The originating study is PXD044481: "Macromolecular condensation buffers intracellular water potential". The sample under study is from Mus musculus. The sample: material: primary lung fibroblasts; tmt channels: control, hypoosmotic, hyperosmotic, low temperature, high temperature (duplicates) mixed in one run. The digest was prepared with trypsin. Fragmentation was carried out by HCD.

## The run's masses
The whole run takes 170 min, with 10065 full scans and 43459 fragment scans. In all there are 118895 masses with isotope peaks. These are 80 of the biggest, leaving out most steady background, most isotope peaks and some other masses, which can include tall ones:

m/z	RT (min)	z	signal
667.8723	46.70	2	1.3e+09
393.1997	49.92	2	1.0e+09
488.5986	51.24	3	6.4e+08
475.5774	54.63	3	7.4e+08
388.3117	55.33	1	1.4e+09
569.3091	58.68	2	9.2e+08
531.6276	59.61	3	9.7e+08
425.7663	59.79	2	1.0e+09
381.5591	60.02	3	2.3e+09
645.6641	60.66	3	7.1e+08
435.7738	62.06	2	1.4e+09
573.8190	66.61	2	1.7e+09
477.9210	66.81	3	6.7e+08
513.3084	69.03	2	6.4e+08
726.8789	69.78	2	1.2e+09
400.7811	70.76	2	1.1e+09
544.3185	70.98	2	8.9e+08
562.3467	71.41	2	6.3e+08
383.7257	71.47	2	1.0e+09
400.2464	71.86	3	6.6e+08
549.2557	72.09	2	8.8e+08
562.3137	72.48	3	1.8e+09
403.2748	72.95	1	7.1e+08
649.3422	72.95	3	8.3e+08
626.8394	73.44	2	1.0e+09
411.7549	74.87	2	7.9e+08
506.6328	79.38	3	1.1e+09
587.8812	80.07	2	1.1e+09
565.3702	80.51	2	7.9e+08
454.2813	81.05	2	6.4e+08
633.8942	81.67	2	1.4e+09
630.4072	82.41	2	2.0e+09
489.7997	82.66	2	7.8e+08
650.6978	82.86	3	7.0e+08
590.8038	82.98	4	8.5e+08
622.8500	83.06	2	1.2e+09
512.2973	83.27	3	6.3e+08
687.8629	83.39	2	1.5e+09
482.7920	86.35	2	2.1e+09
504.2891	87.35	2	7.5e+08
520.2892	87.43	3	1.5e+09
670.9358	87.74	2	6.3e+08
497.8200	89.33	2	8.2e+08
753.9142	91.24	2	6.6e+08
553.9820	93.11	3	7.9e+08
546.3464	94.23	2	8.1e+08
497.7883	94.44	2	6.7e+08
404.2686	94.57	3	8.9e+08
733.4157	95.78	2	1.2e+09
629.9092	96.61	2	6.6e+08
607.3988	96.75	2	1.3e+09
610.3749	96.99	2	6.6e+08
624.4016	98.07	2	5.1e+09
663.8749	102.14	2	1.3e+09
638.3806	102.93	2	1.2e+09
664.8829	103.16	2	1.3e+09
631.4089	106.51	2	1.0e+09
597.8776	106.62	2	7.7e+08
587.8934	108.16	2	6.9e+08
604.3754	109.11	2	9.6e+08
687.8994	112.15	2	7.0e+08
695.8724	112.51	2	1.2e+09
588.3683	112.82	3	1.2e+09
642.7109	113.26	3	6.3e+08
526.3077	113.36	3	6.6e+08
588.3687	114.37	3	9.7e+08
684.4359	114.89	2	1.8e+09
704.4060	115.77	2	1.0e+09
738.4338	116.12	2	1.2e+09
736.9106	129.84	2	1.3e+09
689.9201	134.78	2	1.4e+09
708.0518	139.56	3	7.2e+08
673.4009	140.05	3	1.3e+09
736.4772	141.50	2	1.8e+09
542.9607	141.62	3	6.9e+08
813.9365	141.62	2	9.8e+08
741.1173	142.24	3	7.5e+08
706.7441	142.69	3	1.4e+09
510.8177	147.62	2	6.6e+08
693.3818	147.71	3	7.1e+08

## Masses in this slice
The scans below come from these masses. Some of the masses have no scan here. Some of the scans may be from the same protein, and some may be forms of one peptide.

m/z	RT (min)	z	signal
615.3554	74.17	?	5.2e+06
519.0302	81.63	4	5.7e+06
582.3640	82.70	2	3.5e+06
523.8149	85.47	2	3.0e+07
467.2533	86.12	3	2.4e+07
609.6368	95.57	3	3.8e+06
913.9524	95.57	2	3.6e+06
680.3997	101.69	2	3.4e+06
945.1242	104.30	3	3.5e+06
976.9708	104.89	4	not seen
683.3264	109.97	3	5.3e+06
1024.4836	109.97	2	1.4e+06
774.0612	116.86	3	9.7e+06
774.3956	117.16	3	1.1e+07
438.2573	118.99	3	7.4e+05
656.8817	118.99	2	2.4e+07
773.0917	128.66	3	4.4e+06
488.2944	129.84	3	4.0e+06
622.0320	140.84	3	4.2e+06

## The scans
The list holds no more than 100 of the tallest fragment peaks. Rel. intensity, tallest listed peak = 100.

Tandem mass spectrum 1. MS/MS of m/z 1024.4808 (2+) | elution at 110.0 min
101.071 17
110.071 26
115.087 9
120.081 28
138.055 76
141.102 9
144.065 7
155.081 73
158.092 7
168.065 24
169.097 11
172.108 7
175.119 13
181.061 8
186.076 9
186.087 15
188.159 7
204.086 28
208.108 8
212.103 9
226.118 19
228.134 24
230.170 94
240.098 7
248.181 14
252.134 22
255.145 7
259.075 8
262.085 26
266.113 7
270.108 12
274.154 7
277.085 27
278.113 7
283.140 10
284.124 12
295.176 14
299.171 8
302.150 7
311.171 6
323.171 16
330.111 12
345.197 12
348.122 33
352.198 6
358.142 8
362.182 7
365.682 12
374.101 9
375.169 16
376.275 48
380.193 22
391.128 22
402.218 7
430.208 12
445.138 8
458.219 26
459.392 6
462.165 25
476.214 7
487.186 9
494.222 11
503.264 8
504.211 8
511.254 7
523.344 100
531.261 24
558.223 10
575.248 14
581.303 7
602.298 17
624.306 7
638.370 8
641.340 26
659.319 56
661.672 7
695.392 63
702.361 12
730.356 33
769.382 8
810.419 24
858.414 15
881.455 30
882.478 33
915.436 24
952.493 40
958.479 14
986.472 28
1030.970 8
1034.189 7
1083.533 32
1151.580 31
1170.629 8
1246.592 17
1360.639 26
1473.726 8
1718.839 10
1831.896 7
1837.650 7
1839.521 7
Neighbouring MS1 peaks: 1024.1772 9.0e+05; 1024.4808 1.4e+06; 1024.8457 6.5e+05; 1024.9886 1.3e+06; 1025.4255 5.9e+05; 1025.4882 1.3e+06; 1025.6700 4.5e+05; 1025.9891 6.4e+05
Fragment assignments:
- y1 +K(tmt), 376.275
- y2 +F, 523.344
- y3 +D, 638.370
- y4 +G, 695.392
- y5 +D, 810.419
- y6 +A, 881.455
- y7 +A, 952.493
- y8 +M, 1083.533
- y9 +Y, 1246.592
- y10 +N, 1360.639
- y11 +I, 1473.726
- b2 +LN, 228.134
- b3 +M(ox), 375.169
- b4 +E, 504.211
- b5 +A, 575.248
- b3-CH4SO, 311.171
- b3-NH3, 358.142
- b4-NH3, 487.186
- b5-CH4SO, 511.254
- b5-NH3, 558.223
- a4, 476.214
- internal-AIN, 299.171
- internal-M(ox)EA-H2O, 330.111
- internal-M(ox)EA, 348.122
- internal-NM(ox)E, 391.128
- internal-NM(ox)EA, 462.165
- imm(F), 120.081
- intact tag, 230.170
What it could be: {"LNM(ox)EAINYMAADGDFK(tmt)": 0.99}
From: Galectin-1 (Lgals1, P16045)

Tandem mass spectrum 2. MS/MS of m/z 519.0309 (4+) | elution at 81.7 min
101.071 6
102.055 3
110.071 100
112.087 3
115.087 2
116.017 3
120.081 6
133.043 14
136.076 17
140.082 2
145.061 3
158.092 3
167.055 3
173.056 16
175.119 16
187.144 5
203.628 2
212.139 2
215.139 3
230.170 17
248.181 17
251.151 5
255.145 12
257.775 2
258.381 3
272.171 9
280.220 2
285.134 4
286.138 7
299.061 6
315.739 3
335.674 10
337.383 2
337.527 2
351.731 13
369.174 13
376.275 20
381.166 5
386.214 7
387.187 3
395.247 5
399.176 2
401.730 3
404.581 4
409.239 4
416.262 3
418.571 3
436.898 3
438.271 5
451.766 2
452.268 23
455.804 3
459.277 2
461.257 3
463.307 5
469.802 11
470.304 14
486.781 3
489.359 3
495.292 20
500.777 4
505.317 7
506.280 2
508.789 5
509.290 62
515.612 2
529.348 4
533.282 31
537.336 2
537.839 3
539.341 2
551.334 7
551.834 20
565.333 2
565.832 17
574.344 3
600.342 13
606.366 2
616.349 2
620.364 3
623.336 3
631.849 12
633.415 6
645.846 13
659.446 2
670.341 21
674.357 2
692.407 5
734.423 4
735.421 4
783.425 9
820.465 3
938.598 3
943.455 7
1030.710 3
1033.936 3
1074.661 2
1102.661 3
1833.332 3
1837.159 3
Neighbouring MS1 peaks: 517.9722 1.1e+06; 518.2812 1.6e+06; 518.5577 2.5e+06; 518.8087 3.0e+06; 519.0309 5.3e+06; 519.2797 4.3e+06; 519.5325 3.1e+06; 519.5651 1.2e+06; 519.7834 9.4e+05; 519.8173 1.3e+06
Fragment assignments:
- y1 +R, 175.119
- y2 +P, 272.171
- y3 +N, 386.214
- y4 +F, 533.282
- y5 +H, 670.341
- y5^2, 335.674
- y6 +L, 783.425
- y7 +C(cam), 943.455
- b2^2 +(tmt)-K(tmt)D, 351.731
- b3^2 +S, 395.247
- b4^2 +N, 452.268
- b5^2 +N, 509.290
- b6^2 +L, 565.832
- b7^2 +C(cam), 645.846
- y1-NH3, 158.092
- y2-NH3, 255.145
- b5-NH3^2, 500.777
- internal-LH, 251.151
- internal-HF, 285.134
- internal-HFN, 399.176
- imm(H), 110.071
- imm(R-NH3), 112.087
- imm(F), 120.081
- imm(C(cam)), 133.043
- intact tag, 230.170
What it could be: {"(tmt)-K(tmt)DSNNLC(cam)LHFNPR": 0.99}
From: Galectin-1 (Lgals1, P16045)

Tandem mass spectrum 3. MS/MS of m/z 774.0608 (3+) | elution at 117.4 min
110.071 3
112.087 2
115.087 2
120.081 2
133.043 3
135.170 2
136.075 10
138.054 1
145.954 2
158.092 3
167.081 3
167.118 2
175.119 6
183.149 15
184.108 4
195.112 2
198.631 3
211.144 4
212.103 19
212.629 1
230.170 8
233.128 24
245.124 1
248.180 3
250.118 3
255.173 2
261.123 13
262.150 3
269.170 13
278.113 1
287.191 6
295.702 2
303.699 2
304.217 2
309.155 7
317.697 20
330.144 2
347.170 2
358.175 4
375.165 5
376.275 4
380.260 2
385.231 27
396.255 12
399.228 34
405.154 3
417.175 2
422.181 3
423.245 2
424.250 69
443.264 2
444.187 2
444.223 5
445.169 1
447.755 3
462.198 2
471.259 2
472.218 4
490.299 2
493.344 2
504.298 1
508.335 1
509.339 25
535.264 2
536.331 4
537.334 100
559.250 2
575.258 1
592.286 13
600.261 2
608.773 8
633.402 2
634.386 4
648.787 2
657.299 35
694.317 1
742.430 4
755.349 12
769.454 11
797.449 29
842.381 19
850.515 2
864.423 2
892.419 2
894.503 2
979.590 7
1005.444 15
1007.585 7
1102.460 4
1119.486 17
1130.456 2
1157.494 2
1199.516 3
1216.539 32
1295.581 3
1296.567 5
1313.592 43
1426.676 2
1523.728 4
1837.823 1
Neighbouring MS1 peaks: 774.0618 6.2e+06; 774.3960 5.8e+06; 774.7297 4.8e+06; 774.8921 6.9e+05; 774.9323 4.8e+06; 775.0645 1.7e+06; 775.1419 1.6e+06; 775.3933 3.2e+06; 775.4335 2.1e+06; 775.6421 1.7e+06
Fragment assignments:
- y1 +R, 175.119
- y2 +S, 262.150
- y3 +C(cam), 422.181
- y4 +L, 535.264
- y5 +G, 592.286
- y6 +Y, 755.349
- y7 +S, 842.381
- y8 +Y, 1005.444
- y9 +N, 1119.486
- y10 +P, 1216.539
- y10^2, 608.773
- y11 +P, 1313.592
- y11^2, 657.299
- y12 +L, 1426.676
- y13 +P, 1523.728
- y15^2 +PY, 892.419
- b1 +(tmt)-G, 287.191
- b2 +H, 424.250
- b2^2, 212.629
- b3 +I, 537.334
- b3^2, 269.170
- b4 +P, 634.386
- b4^2, 317.697
- b5 +Y, 797.449
- b5^2, 399.228
- b6 +P, 894.503
- b6^2, 447.755
- b7 +L, 1007.585
- b7^2, 504.298
- y1-NH3, 158.092
- y2-NH3, 245.124
- y3-NH3, 405.154
- y5-NH3, 575.258
- y9-NH3, 1102.460
- y10-NH3, 1199.516
- y10-NH3^2, 600.261
- y11-H2O, 1295.581
- y11-NH3, 1296.567
- y11-NH3^2, 648.787
- a2, 396.255
- a3, 509.339
- a5, 769.454
- a7, 979.590
- internal-PP-CO, 167.118
- internal-IP-CO, 183.149
- internal-PN-CO, 184.108
- internal-PP, 195.112
- internal-IP, 211.144
- internal-PN, 212.103
- internal-PY-CO, 233.128
- internal-NY-CO, 250.118
- internal-PY, 261.123
- internal-NY, 278.113
- internal-PPN, 309.155
- internal-PYP, 358.175
- internal-PNY, 375.165
- internal-PNYS, 462.198
- internal-IPYP, 471.259
- internal-PPNY, 472.218
- internal-PPNYS, 559.250
- imm(H), 110.071
- imm(R-NH3), 112.087
- imm(C(cam)), 133.043
- imm(Y), 136.075
- intact tag, 230.170
What it could be: {"(tmt)-GHIPYPLPPNYSYGLC(cam)SR": 0.99}
From: Equilibrative nucleobase transporter 1 (Slc43a3, A2AVZ9)

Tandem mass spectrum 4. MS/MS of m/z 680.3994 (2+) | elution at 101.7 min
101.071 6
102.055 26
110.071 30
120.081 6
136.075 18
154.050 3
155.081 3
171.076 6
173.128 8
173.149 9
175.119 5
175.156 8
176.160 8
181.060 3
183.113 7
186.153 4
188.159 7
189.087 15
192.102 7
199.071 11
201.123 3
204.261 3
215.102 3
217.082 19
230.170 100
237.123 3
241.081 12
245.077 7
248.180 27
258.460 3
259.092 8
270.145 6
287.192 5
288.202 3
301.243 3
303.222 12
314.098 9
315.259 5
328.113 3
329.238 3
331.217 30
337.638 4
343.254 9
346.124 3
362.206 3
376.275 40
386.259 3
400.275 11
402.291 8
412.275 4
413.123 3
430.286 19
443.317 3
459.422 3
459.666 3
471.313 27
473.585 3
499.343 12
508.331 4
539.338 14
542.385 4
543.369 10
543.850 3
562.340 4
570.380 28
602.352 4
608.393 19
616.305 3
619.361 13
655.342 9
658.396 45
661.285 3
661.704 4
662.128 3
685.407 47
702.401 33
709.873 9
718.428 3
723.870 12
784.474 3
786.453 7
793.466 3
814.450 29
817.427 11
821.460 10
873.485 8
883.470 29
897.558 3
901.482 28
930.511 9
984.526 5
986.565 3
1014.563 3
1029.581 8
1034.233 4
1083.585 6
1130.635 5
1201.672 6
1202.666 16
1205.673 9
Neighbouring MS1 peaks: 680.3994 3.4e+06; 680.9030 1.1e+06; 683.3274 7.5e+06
Fragment assignments:
- y1 +K(tmt), 376.275
- y2 +Y, 539.338
- y3 +Y, 702.401
- y4 +D, 817.427
- y5 +L, 930.511
- y6 +V, 1029.581
- b1 +(tmt)-T, 331.217
- b2 +V, 430.286
- b3 +L, 543.369
- b4 +D, 658.396
- b5 +Y, 821.460
- b6 +Y, 984.526
- b2-H2O, 412.275
- a1, 303.222
- a2, 402.291
- a5, 793.466
- imm(Y), 136.075
- intact tag, 230.170
What it could be: {"(tmt)-TVLDYYK(tmt)": 0.99}
From: BTB/POZ domain-containing protein KCTD20 (Kctd20, Q8CDD8)

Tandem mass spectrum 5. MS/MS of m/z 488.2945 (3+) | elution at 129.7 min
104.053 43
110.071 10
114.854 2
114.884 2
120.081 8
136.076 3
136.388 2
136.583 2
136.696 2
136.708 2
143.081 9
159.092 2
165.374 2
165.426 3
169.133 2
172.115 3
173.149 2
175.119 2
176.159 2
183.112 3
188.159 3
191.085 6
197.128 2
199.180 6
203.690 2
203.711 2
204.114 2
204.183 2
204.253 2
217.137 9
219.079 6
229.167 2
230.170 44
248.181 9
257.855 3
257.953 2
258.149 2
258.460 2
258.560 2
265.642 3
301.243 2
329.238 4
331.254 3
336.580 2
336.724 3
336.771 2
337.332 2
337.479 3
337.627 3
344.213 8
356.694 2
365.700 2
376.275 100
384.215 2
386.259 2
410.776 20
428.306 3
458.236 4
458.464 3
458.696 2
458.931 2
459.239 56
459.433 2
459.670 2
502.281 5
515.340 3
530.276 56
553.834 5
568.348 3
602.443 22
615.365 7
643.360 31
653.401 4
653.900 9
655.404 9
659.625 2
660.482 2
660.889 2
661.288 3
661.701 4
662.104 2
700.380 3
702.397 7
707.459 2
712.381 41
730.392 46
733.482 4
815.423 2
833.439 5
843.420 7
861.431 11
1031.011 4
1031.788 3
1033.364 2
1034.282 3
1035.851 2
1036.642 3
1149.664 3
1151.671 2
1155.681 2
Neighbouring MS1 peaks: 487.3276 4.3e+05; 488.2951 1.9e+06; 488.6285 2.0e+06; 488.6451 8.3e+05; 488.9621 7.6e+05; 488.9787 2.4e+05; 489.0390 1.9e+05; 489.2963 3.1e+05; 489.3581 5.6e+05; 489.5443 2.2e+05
Fragment assignments:
- y1 +K(tmt), 376.275
- y3 +II, 602.443
- y4 +M, 733.482
- b1 +(tmt)-N, 344.213
- b2 +D, 459.239
- b3 +A, 530.276
- b4 +L, 643.360
- b5 +S, 730.392
- b6 +M, 861.431
- b5-H2O, 712.381
- b6-H2O, 843.420
- a3, 502.281
- a4, 615.365
- a5, 702.397
- a6, 833.439
- internal-SM-CO, 191.085
- internal-SM, 219.079
- imm(M), 104.053
- intact tag, 230.170
What it could be: {"(tmt)-NDALSMIIK(tmt)": 0.99}
From: Ubiquitin carboxyl-terminal hydrolase 9X (Usp9x, P70398)

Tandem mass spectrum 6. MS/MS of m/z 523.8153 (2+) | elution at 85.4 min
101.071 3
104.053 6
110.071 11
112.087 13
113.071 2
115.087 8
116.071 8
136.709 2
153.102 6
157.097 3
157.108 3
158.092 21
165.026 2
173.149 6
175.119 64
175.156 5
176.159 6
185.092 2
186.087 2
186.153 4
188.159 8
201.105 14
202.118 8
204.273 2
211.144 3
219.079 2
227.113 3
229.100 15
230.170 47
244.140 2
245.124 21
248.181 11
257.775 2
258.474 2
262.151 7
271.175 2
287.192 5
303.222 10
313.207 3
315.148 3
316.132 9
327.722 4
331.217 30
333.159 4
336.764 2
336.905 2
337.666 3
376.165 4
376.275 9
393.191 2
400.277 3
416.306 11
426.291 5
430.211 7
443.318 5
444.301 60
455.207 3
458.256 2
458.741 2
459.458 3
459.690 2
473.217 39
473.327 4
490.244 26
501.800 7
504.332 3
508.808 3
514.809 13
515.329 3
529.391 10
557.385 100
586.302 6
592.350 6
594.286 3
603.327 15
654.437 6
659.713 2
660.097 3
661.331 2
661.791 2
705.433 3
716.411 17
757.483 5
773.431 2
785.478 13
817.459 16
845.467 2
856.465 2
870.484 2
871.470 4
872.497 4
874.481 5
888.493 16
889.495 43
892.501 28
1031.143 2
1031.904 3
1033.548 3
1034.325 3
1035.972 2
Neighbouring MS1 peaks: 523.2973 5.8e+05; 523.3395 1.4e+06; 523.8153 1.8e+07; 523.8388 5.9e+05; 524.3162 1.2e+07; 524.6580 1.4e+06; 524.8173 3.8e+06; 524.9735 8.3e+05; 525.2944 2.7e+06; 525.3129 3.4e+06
Fragment assignments:
- y1 +R, 175.119
- y2 +S, 262.151
- y3 +M, 393.191
- y4 +P, 490.244
- y5 +L, 603.327
- y6 +I, 716.411
- b1 +(tmt)-T, 331.217
- b2 +I, 444.301
- b3 +L, 557.385
- b4 +P, 654.437
- b5 +M, 785.478
- y1-H2O, 157.108
- y1-NH3, 158.092
- y2-H2O, 244.140
- y2-NH3, 245.124
- y3-NH3, 376.165
- y4-NH3, 473.217
- y5-NH3, 586.302
- b2-H2O, 426.291
- a1, 303.222
- a2, 416.306
- a3, 529.391
- a5, 757.483
- precursor-H2O^2, 514.809
- internal-PM-CO, 201.105
- internal-LP, 211.144
- internal-MS, 219.079
- internal-PM, 229.100
- internal-PMS, 316.132
- imm(M), 104.053
- imm(R-NH3), 112.087
- intact tag, 230.170
What it could be: {"(tmt)-TILPMSR": 0.99}
From: Ubiquitin carboxyl-terminal hydrolase 9X (Usp9x, P70398)

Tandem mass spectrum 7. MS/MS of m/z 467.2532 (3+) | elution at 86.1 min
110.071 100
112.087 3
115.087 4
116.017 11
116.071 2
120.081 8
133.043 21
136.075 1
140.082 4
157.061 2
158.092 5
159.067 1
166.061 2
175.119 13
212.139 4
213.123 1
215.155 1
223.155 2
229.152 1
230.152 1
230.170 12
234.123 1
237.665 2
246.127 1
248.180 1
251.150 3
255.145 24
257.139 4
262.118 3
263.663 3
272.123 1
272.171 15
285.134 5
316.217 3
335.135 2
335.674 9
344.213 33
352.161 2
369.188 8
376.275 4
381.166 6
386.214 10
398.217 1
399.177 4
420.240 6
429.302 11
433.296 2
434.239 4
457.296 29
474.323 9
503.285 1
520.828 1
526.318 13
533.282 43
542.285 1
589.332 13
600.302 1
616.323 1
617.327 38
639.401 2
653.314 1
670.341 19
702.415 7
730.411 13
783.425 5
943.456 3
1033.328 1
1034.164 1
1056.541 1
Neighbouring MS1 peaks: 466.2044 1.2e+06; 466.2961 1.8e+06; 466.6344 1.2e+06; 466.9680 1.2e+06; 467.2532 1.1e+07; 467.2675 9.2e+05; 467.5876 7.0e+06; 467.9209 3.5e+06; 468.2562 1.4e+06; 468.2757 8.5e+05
Against scan 2, this peptide measures about 673.36 Da lighter. Recurring here: scan 2's y1, y2, y3, y4, y5, y5^2, y6 and y7.
Fragment assignments:
- y1 +R, 175.119
- y2 +P, 272.171
- y3 +N, 386.214
- y4 +F, 533.282
- y5 +H, 670.341
- y5^2, 335.674
- y6 +L, 783.425
- y7 +C(cam), 943.456
- y8 +L, 1056.541
- b1 +(tmt)-N, 344.213
- b2 +L, 457.296
- b3 +C(cam), 617.327
- b4 +L, 730.411
- b5^2 +H, 434.239
- y1-NH3, 158.092
- y2-NH3, 255.145
- y3-NH3, 369.188
- y5-NH3, 653.314
- b3-NH3, 600.302
- a1, 316.217
- a2, 429.302
- a3, 589.332
- a4, 702.415
- internal-LH-CO, 223.155
- internal-FN-CO, 234.123
- internal-LH, 251.150
- internal-HF-CO, 257.139
- internal-FN, 262.118
- internal-HF, 285.134
- internal-LHF, 398.217
- internal-HFN, 399.177
- imm(H), 110.071
- imm(R-NH3), 112.087
- imm(F), 120.081
- imm(C(cam)), 133.043
- intact tag, 230.170
What it could be: {"(tmt)-NLC(cam)LHFNPR": 0.99}
From: Galectin-1 (Lgals1, P16045)

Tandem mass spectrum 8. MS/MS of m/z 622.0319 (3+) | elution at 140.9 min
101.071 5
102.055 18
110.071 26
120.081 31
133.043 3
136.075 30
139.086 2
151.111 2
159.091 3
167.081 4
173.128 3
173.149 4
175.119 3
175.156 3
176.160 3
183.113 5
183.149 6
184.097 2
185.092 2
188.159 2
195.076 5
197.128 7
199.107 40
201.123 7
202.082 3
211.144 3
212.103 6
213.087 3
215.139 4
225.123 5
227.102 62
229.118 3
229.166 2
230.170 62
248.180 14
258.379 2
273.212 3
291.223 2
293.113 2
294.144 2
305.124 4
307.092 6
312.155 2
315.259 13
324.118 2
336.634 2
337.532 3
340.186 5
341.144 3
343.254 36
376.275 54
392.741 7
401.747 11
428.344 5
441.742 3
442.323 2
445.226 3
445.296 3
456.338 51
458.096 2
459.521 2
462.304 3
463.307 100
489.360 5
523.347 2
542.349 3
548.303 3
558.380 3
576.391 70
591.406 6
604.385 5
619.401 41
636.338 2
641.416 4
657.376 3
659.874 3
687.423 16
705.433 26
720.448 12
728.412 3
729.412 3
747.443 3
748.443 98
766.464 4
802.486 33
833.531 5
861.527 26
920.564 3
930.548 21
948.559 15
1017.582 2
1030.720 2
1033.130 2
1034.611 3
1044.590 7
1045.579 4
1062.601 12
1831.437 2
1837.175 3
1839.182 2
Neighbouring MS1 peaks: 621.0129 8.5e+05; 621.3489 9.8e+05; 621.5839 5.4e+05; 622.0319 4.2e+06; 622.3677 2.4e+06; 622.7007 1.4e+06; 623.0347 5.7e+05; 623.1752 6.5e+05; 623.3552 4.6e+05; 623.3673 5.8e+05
Fragment assignments:
- y1 +K(tmt), 376.275
- y2 +S, 463.307
- y3 +I, 576.391
- y4 +E, 705.433
- y5 +P, 802.486
- y5^2, 401.747
- b1 +(tmt)-L, 343.254
- b2 +L, 456.338
- b3 +Y, 619.401
- b4 +E, 748.443
- b5 +L, 861.527
- b6 +S, 948.559
- b7 +N, 1062.601
- y2-H2O, 445.296
- y3-H2O, 558.380
- y4-H2O, 687.423
- y5-H2O^2, 392.741
- b6-H2O, 930.548
- b7-H2O, 1044.590
- b7-NH3, 1045.579
- a1, 315.259
- a2, 428.344
- a3, 591.406
- a4, 720.448
- a5, 833.531
- a6, 920.564
- a7, 1034.611
- internal-LS-CO, 173.128
- internal-LS-H2O, 183.113
- internal-PE-CO, 199.107
- internal-LS, 201.123
- internal-SN, 202.082
- internal-NP, 212.103
- internal-PE, 227.102
- internal-YE, 293.113
- internal-PEI, 340.186
- internal-NPE, 341.144
- imm(E), 102.055
- imm(Y), 136.075
- intact tag, 230.170
What it could be: {"(tmt)-LLYELSNPEISK(tmt)": 0.99}
From: DmX-like protein 1 (Dmxl1, Q6PNC0)

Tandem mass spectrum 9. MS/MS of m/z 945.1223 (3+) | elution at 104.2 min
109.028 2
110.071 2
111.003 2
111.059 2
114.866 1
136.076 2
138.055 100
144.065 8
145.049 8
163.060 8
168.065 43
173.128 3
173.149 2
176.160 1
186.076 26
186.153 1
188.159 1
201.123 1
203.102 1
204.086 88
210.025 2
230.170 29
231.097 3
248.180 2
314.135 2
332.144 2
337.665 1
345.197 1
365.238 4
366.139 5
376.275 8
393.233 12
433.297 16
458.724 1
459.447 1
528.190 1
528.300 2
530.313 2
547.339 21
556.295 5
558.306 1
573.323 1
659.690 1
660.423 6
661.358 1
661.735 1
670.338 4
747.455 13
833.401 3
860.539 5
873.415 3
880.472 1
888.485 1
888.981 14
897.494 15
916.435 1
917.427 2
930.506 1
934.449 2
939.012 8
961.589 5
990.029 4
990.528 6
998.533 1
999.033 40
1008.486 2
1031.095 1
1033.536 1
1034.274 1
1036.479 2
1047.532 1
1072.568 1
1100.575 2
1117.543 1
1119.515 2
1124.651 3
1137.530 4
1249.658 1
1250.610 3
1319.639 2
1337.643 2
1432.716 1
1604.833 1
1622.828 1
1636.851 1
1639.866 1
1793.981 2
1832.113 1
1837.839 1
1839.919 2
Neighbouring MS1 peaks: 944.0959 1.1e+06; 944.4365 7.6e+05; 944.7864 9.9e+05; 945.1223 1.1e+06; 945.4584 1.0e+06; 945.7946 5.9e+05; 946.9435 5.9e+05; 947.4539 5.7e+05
Fragment assignments:
- y1 +K(tmt), 376.275
- y2 +G, 433.297
- y3 +N, 547.339
- y4 +I, 660.423
- y5 +S, 747.455
- y6 +L, 860.539
- y7 +T, 961.589
- y8 +Y, 1124.651
- b1 +(tmt)-Y, 393.233
- b2 +Y, 556.295
- b3 +N, 670.338
- b4 +Y, 833.401
- b5 +T, 934.449
- b6 +L, 1047.532
- y3-NH3, 530.313
- b5-H2O, 916.435
- b5-NH3, 917.427
- b7-NH3, 1117.543
- a1, 365.238
- a2, 528.300
- oxonium HexNAc fragment, 138.055
- oxonium HexNAc fragment, 144.065
- oxonium HexNAc-2H2O, 168.065
- oxonium HexNAc-H2O, 186.076
- oxonium HexNAc, 204.086
- oxonium HexHexNAc, 366.139
- oxonium Hex2HexNAc, 528.190
- Y0^2, 897.494
- Y1^2, 999.033
- Y2^2, 1100.575
- Y0, 1793.981
- internal-LS-CO, 173.128
- internal-LS, 201.123
- imm(Y), 136.076
- intact tag, 230.170
What it could be: {"(tmt)-YYNYTLSINGK(tmt) plus an N-glycan near 1038 Da; its composition is open, taking the precursor as the M+1 isotope peak": 0.90}
From: N-acetylglucosamine-6-sulfatase (Gns, Q8BFR4)

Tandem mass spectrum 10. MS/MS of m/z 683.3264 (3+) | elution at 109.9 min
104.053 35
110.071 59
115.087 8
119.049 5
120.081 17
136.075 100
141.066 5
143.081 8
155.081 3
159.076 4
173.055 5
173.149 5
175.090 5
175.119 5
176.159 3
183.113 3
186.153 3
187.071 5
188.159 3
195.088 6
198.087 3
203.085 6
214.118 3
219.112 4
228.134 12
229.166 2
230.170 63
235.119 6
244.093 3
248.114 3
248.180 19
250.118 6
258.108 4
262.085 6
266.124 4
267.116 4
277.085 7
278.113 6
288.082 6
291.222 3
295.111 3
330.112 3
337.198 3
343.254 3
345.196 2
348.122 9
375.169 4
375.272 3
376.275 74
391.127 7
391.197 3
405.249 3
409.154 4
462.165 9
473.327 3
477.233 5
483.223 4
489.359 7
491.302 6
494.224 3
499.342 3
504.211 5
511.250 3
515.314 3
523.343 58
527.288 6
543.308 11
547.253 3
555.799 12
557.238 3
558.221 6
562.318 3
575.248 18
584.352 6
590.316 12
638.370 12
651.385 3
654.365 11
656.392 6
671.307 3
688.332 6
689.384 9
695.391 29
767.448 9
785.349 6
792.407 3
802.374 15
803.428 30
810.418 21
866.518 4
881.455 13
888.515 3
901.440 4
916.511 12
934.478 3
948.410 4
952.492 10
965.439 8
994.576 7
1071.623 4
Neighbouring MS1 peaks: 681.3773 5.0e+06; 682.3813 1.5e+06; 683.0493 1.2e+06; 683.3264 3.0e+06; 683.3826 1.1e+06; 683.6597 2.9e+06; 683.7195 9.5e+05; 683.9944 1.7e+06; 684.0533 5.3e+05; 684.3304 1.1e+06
The same neutral mass as scan 1, at another charge and at about the same time. Shared peaks include scan 1's b5, y1, y2, y3, y4, y5, y6 and y7.
Fragment assignments:
- y1 +K(tmt), 376.275
- y2 +F, 523.343
- y3 +D, 638.370
- y4 +G, 695.391
- y5 +D, 810.418
- y6 +A, 881.455
- y7 +A, 952.492
- b2 +LN, 228.134
- b3 +M(ox), 375.169
- b4 +E, 504.211
- b5 +A, 575.248
- b6 +I, 688.332
- b7 +N, 802.374
- b8 +Y, 965.439
- y5-H2O, 792.407
- y7-H2O, 934.478
- b5-CH4SO, 511.250
- b5-H2O, 557.238
- b5-NH3, 558.221
- b6-NH3, 671.307
- b7-NH3, 785.349
- b8-CH4SO, 901.440
- b8-NH3, 948.410
- a5, 547.253
- internal-AA-CO, 115.087
- internal-AA, 143.081
- internal-AD-CO, 159.076
- internal-DG, 173.055
- internal-MA-CO, 175.090
- internal-AD, 187.071
- internal-MA, 203.085
- internal-ADG, 244.093
- internal-NY-CO, 250.118
- internal-AAD, 258.108
- internal-NM(ox), 262.085
- internal-YM-CO, 267.116
- internal-M(ox)E, 277.085
- internal-NY, 278.113
- internal-DGD, 288.082
- internal-YM, 295.111
- internal-M(ox)EA-H2O, 330.112
- internal-M(ox)EA, 348.122
- internal-NM(ox)E, 391.127
- internal-INY, 391.197
- internal-NYM, 409.154
- internal-NM(ox)EA, 462.165
- imm(M), 104.053
- imm(F), 120.081
- imm(Y), 136.075
- intact tag, 230.170
What it could be: {"LNM(ox)EAINYMAADGDFK(tmt)": 0.99}
From: Galectin-1 (Lgals1, P16045)

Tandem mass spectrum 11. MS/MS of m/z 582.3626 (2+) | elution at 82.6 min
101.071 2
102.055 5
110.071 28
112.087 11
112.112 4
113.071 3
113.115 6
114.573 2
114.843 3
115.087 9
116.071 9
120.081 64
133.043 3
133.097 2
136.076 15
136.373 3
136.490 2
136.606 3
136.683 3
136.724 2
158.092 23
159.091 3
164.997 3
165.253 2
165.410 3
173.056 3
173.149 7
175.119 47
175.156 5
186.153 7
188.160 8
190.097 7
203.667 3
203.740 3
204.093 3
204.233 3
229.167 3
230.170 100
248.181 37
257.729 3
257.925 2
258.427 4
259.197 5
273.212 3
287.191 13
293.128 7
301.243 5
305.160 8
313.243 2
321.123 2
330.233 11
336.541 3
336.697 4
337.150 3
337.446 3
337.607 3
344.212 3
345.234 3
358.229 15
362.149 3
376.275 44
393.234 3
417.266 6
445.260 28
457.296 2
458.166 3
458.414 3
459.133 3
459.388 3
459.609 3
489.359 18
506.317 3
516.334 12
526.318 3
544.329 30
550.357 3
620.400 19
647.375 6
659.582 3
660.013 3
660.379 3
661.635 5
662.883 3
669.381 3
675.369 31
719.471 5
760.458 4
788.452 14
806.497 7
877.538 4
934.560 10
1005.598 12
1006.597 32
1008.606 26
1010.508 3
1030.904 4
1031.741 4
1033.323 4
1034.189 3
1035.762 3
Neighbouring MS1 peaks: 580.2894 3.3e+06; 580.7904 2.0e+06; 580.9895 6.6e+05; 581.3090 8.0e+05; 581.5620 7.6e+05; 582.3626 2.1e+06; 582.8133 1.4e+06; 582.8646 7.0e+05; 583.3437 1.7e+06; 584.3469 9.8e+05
Fragment assignments:
- y1 +K(tmt), 376.275
- y2 +L, 489.359
- y3 +M, 620.400
- y4 +V, 719.471
- y5 +S, 806.497
- y6 +A, 877.538
- b1 +(tmt)-G, 287.191
- b2 +A, 358.229
- b3 +S, 445.260
- b4 +V, 544.329
- b5 +M, 675.369
- b6 +L, 788.452
- b4-H2O, 526.318
- a1, 259.197
- a2, 330.233
- a3, 417.266
- a4, 516.334
- a5, 647.375
- a6, 760.458
- intact tag, 230.170
What it could be: {"(tmt)-GASVMLK(tmt)": 0.99}
From: DmX-like protein 1 (Dmxl1, Q6PNC0)

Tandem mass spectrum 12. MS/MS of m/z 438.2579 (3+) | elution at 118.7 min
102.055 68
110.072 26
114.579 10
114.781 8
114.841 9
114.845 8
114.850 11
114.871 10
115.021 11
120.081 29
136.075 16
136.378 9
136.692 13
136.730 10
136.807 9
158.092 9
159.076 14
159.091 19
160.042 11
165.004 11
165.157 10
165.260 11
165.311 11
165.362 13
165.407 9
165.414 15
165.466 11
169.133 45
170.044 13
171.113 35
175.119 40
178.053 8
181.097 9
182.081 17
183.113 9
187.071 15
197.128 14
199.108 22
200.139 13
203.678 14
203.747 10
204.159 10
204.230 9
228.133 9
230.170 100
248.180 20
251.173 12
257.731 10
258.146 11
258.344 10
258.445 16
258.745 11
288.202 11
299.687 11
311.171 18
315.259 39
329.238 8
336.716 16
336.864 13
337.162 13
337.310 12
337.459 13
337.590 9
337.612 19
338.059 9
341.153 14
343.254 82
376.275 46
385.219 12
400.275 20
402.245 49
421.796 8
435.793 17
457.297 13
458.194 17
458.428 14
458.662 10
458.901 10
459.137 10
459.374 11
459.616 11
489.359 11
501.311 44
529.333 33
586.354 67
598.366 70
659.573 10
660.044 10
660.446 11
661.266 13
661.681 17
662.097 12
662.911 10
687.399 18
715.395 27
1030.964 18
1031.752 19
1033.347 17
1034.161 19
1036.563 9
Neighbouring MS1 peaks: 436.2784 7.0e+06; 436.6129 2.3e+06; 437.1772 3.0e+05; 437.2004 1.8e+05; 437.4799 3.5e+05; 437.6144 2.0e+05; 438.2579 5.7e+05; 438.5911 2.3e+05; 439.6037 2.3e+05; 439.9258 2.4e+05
Fragment assignments:
- y1 +R, 175.119
- y2 +L, 288.202
- y3 +N, 402.245
- y4 +V, 501.311
- y5 +P, 598.366
- y5^2, 299.687
- b1 +(tmt)-L, 343.254
- b2 +W, 529.333
- b3 +G, 586.354
- b4 +E, 715.395
- y1-NH3, 158.092
- y3-NH3, 385.219
- a1, 315.259
- a4, 687.399
- internal-PVN, 311.171
- imm(E), 102.055
- imm(W), 159.091
- intact tag, 230.170
What it could be: {"(tmt)-LWGEPVNLR": 0.99}
From: Ubiquitin carboxyl-terminal hydrolase 9X (Usp9x, P70398) (or a close relative)

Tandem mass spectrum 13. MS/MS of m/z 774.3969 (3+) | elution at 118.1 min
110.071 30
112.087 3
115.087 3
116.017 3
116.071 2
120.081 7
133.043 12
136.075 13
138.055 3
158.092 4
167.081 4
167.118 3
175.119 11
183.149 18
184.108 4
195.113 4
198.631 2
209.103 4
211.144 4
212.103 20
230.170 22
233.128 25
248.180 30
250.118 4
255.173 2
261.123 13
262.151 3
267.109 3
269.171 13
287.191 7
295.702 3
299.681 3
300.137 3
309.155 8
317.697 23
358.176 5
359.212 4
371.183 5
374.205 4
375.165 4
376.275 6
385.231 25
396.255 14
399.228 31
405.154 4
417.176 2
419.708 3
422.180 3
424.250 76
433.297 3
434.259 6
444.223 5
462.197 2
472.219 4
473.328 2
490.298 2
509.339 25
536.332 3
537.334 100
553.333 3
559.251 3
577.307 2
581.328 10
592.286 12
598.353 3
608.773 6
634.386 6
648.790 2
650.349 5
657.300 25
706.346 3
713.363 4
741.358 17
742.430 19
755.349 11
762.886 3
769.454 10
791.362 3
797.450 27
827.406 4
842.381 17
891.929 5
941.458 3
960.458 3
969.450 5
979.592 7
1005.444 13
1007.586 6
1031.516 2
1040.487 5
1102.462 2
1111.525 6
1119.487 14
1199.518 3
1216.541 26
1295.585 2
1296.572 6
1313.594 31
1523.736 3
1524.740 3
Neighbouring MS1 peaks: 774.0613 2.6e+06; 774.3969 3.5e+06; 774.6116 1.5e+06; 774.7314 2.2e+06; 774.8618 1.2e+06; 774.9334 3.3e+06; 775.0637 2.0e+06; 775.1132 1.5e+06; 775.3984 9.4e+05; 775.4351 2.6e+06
Fragment assignments:
- y1 +R, 175.119
- y2 +S, 262.151
- y3 +C(cam), 422.180
- y5 +GL, 592.286
- y6 +Y, 755.349
- y7 +S, 842.381
- y8 +Y, 1005.444
- y9 +N, 1119.487
- y10 +P, 1216.541
- y10^2, 608.773
- y11 +P, 1313.594
- y11^2, 657.300
- y13 +PL, 1523.736
- b1 +(tmt)-G, 287.191
- b2 +H, 424.250
- b3 +I, 537.334
- b3^2, 269.171
- b4 +P, 634.386
- b4^2, 317.697
- b5 +Y, 797.450
- b5^2, 399.228
- b7 +PL, 1007.586
- y1-NH3, 158.092
- y3-NH3, 405.154
- y9-NH3, 1102.462
- y10-NH3, 1199.518
- y11-H2O, 1295.585
- y11-NH3, 1296.572
- y11-NH3^2, 648.790
- a2, 396.255
- a3, 509.339
- a5, 769.454
- a7, 979.592
- internal-PP-CO, 167.118
- internal-IP-CO, 183.149
- internal-PN-CO, 184.108
- internal-PP, 195.113
- internal-IP, 211.144
- internal-PN, 212.103
- internal-PY-CO, 233.128
- internal-PY, 261.123
- internal-PPN, 309.155
- internal-PYP, 358.176
- internal-IPY, 374.205
- internal-PNY, 375.165
- internal-PNYS, 462.197
- internal-PPNY, 472.219
- internal-PPNYS, 559.251
- imm(H), 110.071
- imm(R-NH3), 112.087
- imm(C(cam)), 133.043
- imm(Y), 136.075
- intact tag, 230.170
- y13 M+1, 1524.740
What it could be: {"(tmt)-GHIPYPLPPNYSYGLC(cam)SR isolated at M+1": 0.99}
From: Equilibrative nucleobase transporter 1 (Slc43a3, A2AVZ9)

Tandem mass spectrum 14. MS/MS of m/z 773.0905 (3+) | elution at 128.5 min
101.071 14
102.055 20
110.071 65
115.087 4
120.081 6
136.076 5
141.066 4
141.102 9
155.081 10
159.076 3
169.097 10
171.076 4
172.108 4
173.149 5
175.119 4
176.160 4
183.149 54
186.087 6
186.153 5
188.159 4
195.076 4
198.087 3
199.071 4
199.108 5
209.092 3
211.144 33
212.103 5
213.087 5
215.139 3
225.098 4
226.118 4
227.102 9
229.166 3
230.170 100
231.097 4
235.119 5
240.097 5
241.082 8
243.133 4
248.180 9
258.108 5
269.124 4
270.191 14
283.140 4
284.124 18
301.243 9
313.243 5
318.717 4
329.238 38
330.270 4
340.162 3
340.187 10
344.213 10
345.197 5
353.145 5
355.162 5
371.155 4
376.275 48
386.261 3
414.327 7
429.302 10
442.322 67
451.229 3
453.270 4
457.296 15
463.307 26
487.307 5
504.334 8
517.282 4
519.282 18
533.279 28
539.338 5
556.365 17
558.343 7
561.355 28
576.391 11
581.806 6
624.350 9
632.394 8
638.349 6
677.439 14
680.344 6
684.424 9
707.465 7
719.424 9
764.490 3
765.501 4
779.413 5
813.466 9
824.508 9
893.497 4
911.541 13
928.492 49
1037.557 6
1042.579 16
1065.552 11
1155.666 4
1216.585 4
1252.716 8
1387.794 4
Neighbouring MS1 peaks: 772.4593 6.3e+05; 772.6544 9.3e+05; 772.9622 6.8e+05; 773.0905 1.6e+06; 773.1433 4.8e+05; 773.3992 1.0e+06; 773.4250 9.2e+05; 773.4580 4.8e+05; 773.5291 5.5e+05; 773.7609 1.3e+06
Fragment assignments:
- y1 +K(tmt), 376.275
- y2 +S, 463.307
- y3 +I, 576.391
- y4 +T, 677.439
- y5 +F, 824.508
- y6 +S, 911.541
- y7 +M, 1042.579
- y8 +I, 1155.666
- y9 +P, 1252.716
- b1 +(tmt)-N, 344.213
- b2 +I, 457.296
- b3 +V, 556.365
- b4 +Q, 684.424
- b5 +E, 813.466
- b6 +D, 928.492
- b7 +H, 1065.552
- b7^2, 533.279
- b8^2 +P, 581.806
- b9^2 +I, 638.349
- b3-NH3, 539.338
- a2, 429.302
- a7, 1037.557
- imm(Q), 101.071
- imm(E), 102.055
- imm(H), 110.071
- imm(F), 120.081
- intact tag, 230.170
What it could be: {"(tmt)-NIVQEDHPIMSFTISK(tmt)": 0.99}
From: WD repeat-containing protein 26 (Wdr26, Q8C6G8)

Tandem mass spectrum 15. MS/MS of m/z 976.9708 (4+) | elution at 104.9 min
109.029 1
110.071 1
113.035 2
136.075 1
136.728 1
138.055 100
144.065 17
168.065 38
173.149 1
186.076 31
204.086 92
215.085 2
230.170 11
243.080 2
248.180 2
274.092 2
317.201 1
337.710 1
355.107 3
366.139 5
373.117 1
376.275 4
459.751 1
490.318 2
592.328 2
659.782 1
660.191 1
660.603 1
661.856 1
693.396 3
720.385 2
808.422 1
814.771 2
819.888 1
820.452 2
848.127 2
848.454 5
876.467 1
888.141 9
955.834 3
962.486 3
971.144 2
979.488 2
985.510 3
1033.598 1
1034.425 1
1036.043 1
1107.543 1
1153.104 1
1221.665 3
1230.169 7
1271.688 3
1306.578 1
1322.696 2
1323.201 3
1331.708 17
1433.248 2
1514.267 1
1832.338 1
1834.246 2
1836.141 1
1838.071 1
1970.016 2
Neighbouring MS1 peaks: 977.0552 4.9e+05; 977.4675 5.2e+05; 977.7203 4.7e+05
Fragment assignments:
- y1 +K(tmt), 376.275
- y2 +N, 490.318
- b1 +(tmt)-S, 317.201
- b3 +FQ, 592.328
- b4 +Q, 720.385
- b6 +QM, 979.488
- b7 +Q, 1107.543
- b12, 1970.016
- b12^2, 985.510
- oxonium HexNAc fragment, 138.055
- oxonium HexNAc fragment, 144.065
- oxonium HexNAc-2H2O, 168.065
- oxonium HexNAc-H2O, 186.076
- oxonium HexNAc, 204.086
- oxonium HexHexNAc, 366.139
- Y0^3, 820.452
- Y1^3, 888.141
- Y2^3, 955.834
- Y0^2, 1230.169
- Y1^2, 1331.708
- Y2^2, 1433.248
- Y3^2, 1514.267
- imm(Y), 136.075
- intact tag, 230.170
What it could be: {"(tmt)-SFQQQMQNYLK(tmt)DNK(tmt) with an N-glycan of about 1445 Da, composition not settled, taking the precursor as the M+1 isotope peak": 0.90}
From: CD63 antigen (Cd63, P41731)

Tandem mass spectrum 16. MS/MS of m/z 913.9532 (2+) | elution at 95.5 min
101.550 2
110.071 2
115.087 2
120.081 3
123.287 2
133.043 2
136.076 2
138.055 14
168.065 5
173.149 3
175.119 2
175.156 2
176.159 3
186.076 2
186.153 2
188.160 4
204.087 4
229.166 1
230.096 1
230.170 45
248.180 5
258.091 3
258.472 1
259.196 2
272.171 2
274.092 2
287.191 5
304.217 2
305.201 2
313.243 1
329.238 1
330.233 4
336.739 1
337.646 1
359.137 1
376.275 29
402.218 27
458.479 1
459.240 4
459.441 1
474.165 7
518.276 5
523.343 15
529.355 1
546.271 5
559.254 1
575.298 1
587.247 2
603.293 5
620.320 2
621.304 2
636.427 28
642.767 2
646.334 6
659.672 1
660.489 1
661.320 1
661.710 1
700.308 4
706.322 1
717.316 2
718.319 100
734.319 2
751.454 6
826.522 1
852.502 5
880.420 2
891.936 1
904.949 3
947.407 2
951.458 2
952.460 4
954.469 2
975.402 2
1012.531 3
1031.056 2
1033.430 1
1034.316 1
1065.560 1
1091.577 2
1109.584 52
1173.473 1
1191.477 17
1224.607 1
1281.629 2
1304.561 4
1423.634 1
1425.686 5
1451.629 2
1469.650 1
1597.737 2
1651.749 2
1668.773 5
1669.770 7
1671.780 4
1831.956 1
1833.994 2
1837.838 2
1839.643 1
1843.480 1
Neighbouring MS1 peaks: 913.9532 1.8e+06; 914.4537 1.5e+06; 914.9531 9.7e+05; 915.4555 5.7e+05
Fragment assignments:
- y1 +K(tmt), 376.275
- y2 +F, 523.343
- y3 +L, 636.427
- y4 +D, 751.454
- y5 +T, 852.502
- y6 +C(cam), 1012.531
- y7 +P, 1109.584
- y8 +D, 1224.607
- y9 +G, 1281.629
- y11 +GS, 1425.686
- b1 +(tmt)-G, 287.191
- b2 +D, 402.218
- b3 +G, 459.240
- b4 +S, 546.271
- b5 +G, 603.293
- b6 +D, 718.319
- b8 +PC(cam), 975.402
- b10 +TD, 1191.477
- b11 +L, 1304.561
- b12 +F, 1451.629
- y7-H2O, 1091.577
- b6-H2O, 700.308
- b10-H2O, 1173.473
- a1, 259.196
- a4, 518.276
- a5, 575.298
- a8, 947.407
- a12, 1423.634
- precursor-H2O^2, 904.949
- internal-PC(cam)-CO, 230.096
- internal-PC(cam), 258.091
- internal-PC(cam)T, 359.137
- internal-DPC(cam)T, 474.165
- internal-PC(cam)TDL, 587.247
- internal-PC(cam)TDLF, 734.319
- imm(F), 120.081
- imm(C(cam)), 133.043
- intact tag, 230.170
What it could be: {"(tmt)-GDGSGDPC(cam)TDLFK(tmt)": 0.99}
From: TP53-regulated inhibitor of apoptosis 1 (Triap1, Q9D8Z2)

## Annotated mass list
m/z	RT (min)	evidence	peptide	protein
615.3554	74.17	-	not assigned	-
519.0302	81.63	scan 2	(tmt)-K(tmt)DSNNLC(cam)LHFNPR	Lgals1
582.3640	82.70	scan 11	(tmt)-GASVMLK(tmt)	Dmxl1
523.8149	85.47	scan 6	(tmt)-TILPMSR	Usp9x
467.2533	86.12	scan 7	(tmt)-NLC(cam)LHFNPR	Lgals1
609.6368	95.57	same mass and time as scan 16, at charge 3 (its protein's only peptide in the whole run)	(tmt)-GDGSGDPC(cam)TDLFK(tmt)	Triap1 (rests on one peptide)
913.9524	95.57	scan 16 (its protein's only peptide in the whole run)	(tmt)-GDGSGDPC(cam)TDLFK(tmt)	Triap1 (rests on one peptide)
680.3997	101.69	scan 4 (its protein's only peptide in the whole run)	(tmt)-TVLDYYK(tmt)	Kctd20 (rests on one peptide)
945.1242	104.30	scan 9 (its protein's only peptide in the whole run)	(tmt)-YYNYTLSINGK(tmt) plus an N-glycan near 1038 Da; its composition is open, taking the precursor as the M+1 isotope peak	Gns (rests on one peptide)
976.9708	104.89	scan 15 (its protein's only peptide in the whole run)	(tmt)-SFQQQMQNYLK(tmt)DNK(tmt) carrying about 1445 Da of N-glycan of unsettled composition, taking the precursor as the M+1 isotope peak	Cd63 (rests on one peptide)
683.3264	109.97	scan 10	LNM(ox)EAINYMAADGDFK(tmt)	Lgals1
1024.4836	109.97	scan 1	LNM(ox)EAINYMAADGDFK(tmt)	Lgals1
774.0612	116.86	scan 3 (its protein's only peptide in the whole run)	(tmt)-GHIPYPLPPNYSYGLC(cam)SR	Slc43a3 (rests on one peptide)
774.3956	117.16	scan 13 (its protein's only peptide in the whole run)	(tmt)-GHIPYPLPPNYSYGLC(cam)SR isolated at M+1	Slc43a3 (rests on one peptide)
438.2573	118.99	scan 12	(tmt)-LWGEPVNLR	Usp9x (or a close relative)
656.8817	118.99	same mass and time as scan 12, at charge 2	(tmt)-LWGEPVNLR	Usp9x (or a close relative)
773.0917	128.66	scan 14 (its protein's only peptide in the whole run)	(tmt)-NIVQEDHPIMSFTISK(tmt)	Wdr26 (rests on one peptide)
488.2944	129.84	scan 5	(tmt)-NDALSMIIK(tmt)	Usp9x
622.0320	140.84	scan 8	(tmt)-LLYELSNPEISK(tmt)	Dmxl1

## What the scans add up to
- Scans 1, 2, 7 and 10: 3 peptides of Galectin-1 (Lgals1, P16045). These scans cover residues 37-49 and 113-128 of its 135 residues.
- Scans 5, 6 and 12: 3 peptides of Ubiquitin carboxyl-terminal hydrolase 9X (Usp9x, P70398). These scans cover residues 304-312, 873-879 and 1673-1681 of its 2559 residues. 1 of the peptides could also come from a close relative.
- Scans 8 and 11: 2 peptides of DmX-like protein 1 (Dmxl1, Q6PNC0). These scans cover residues 780-791 and 2721-2727 of its 3013 residues.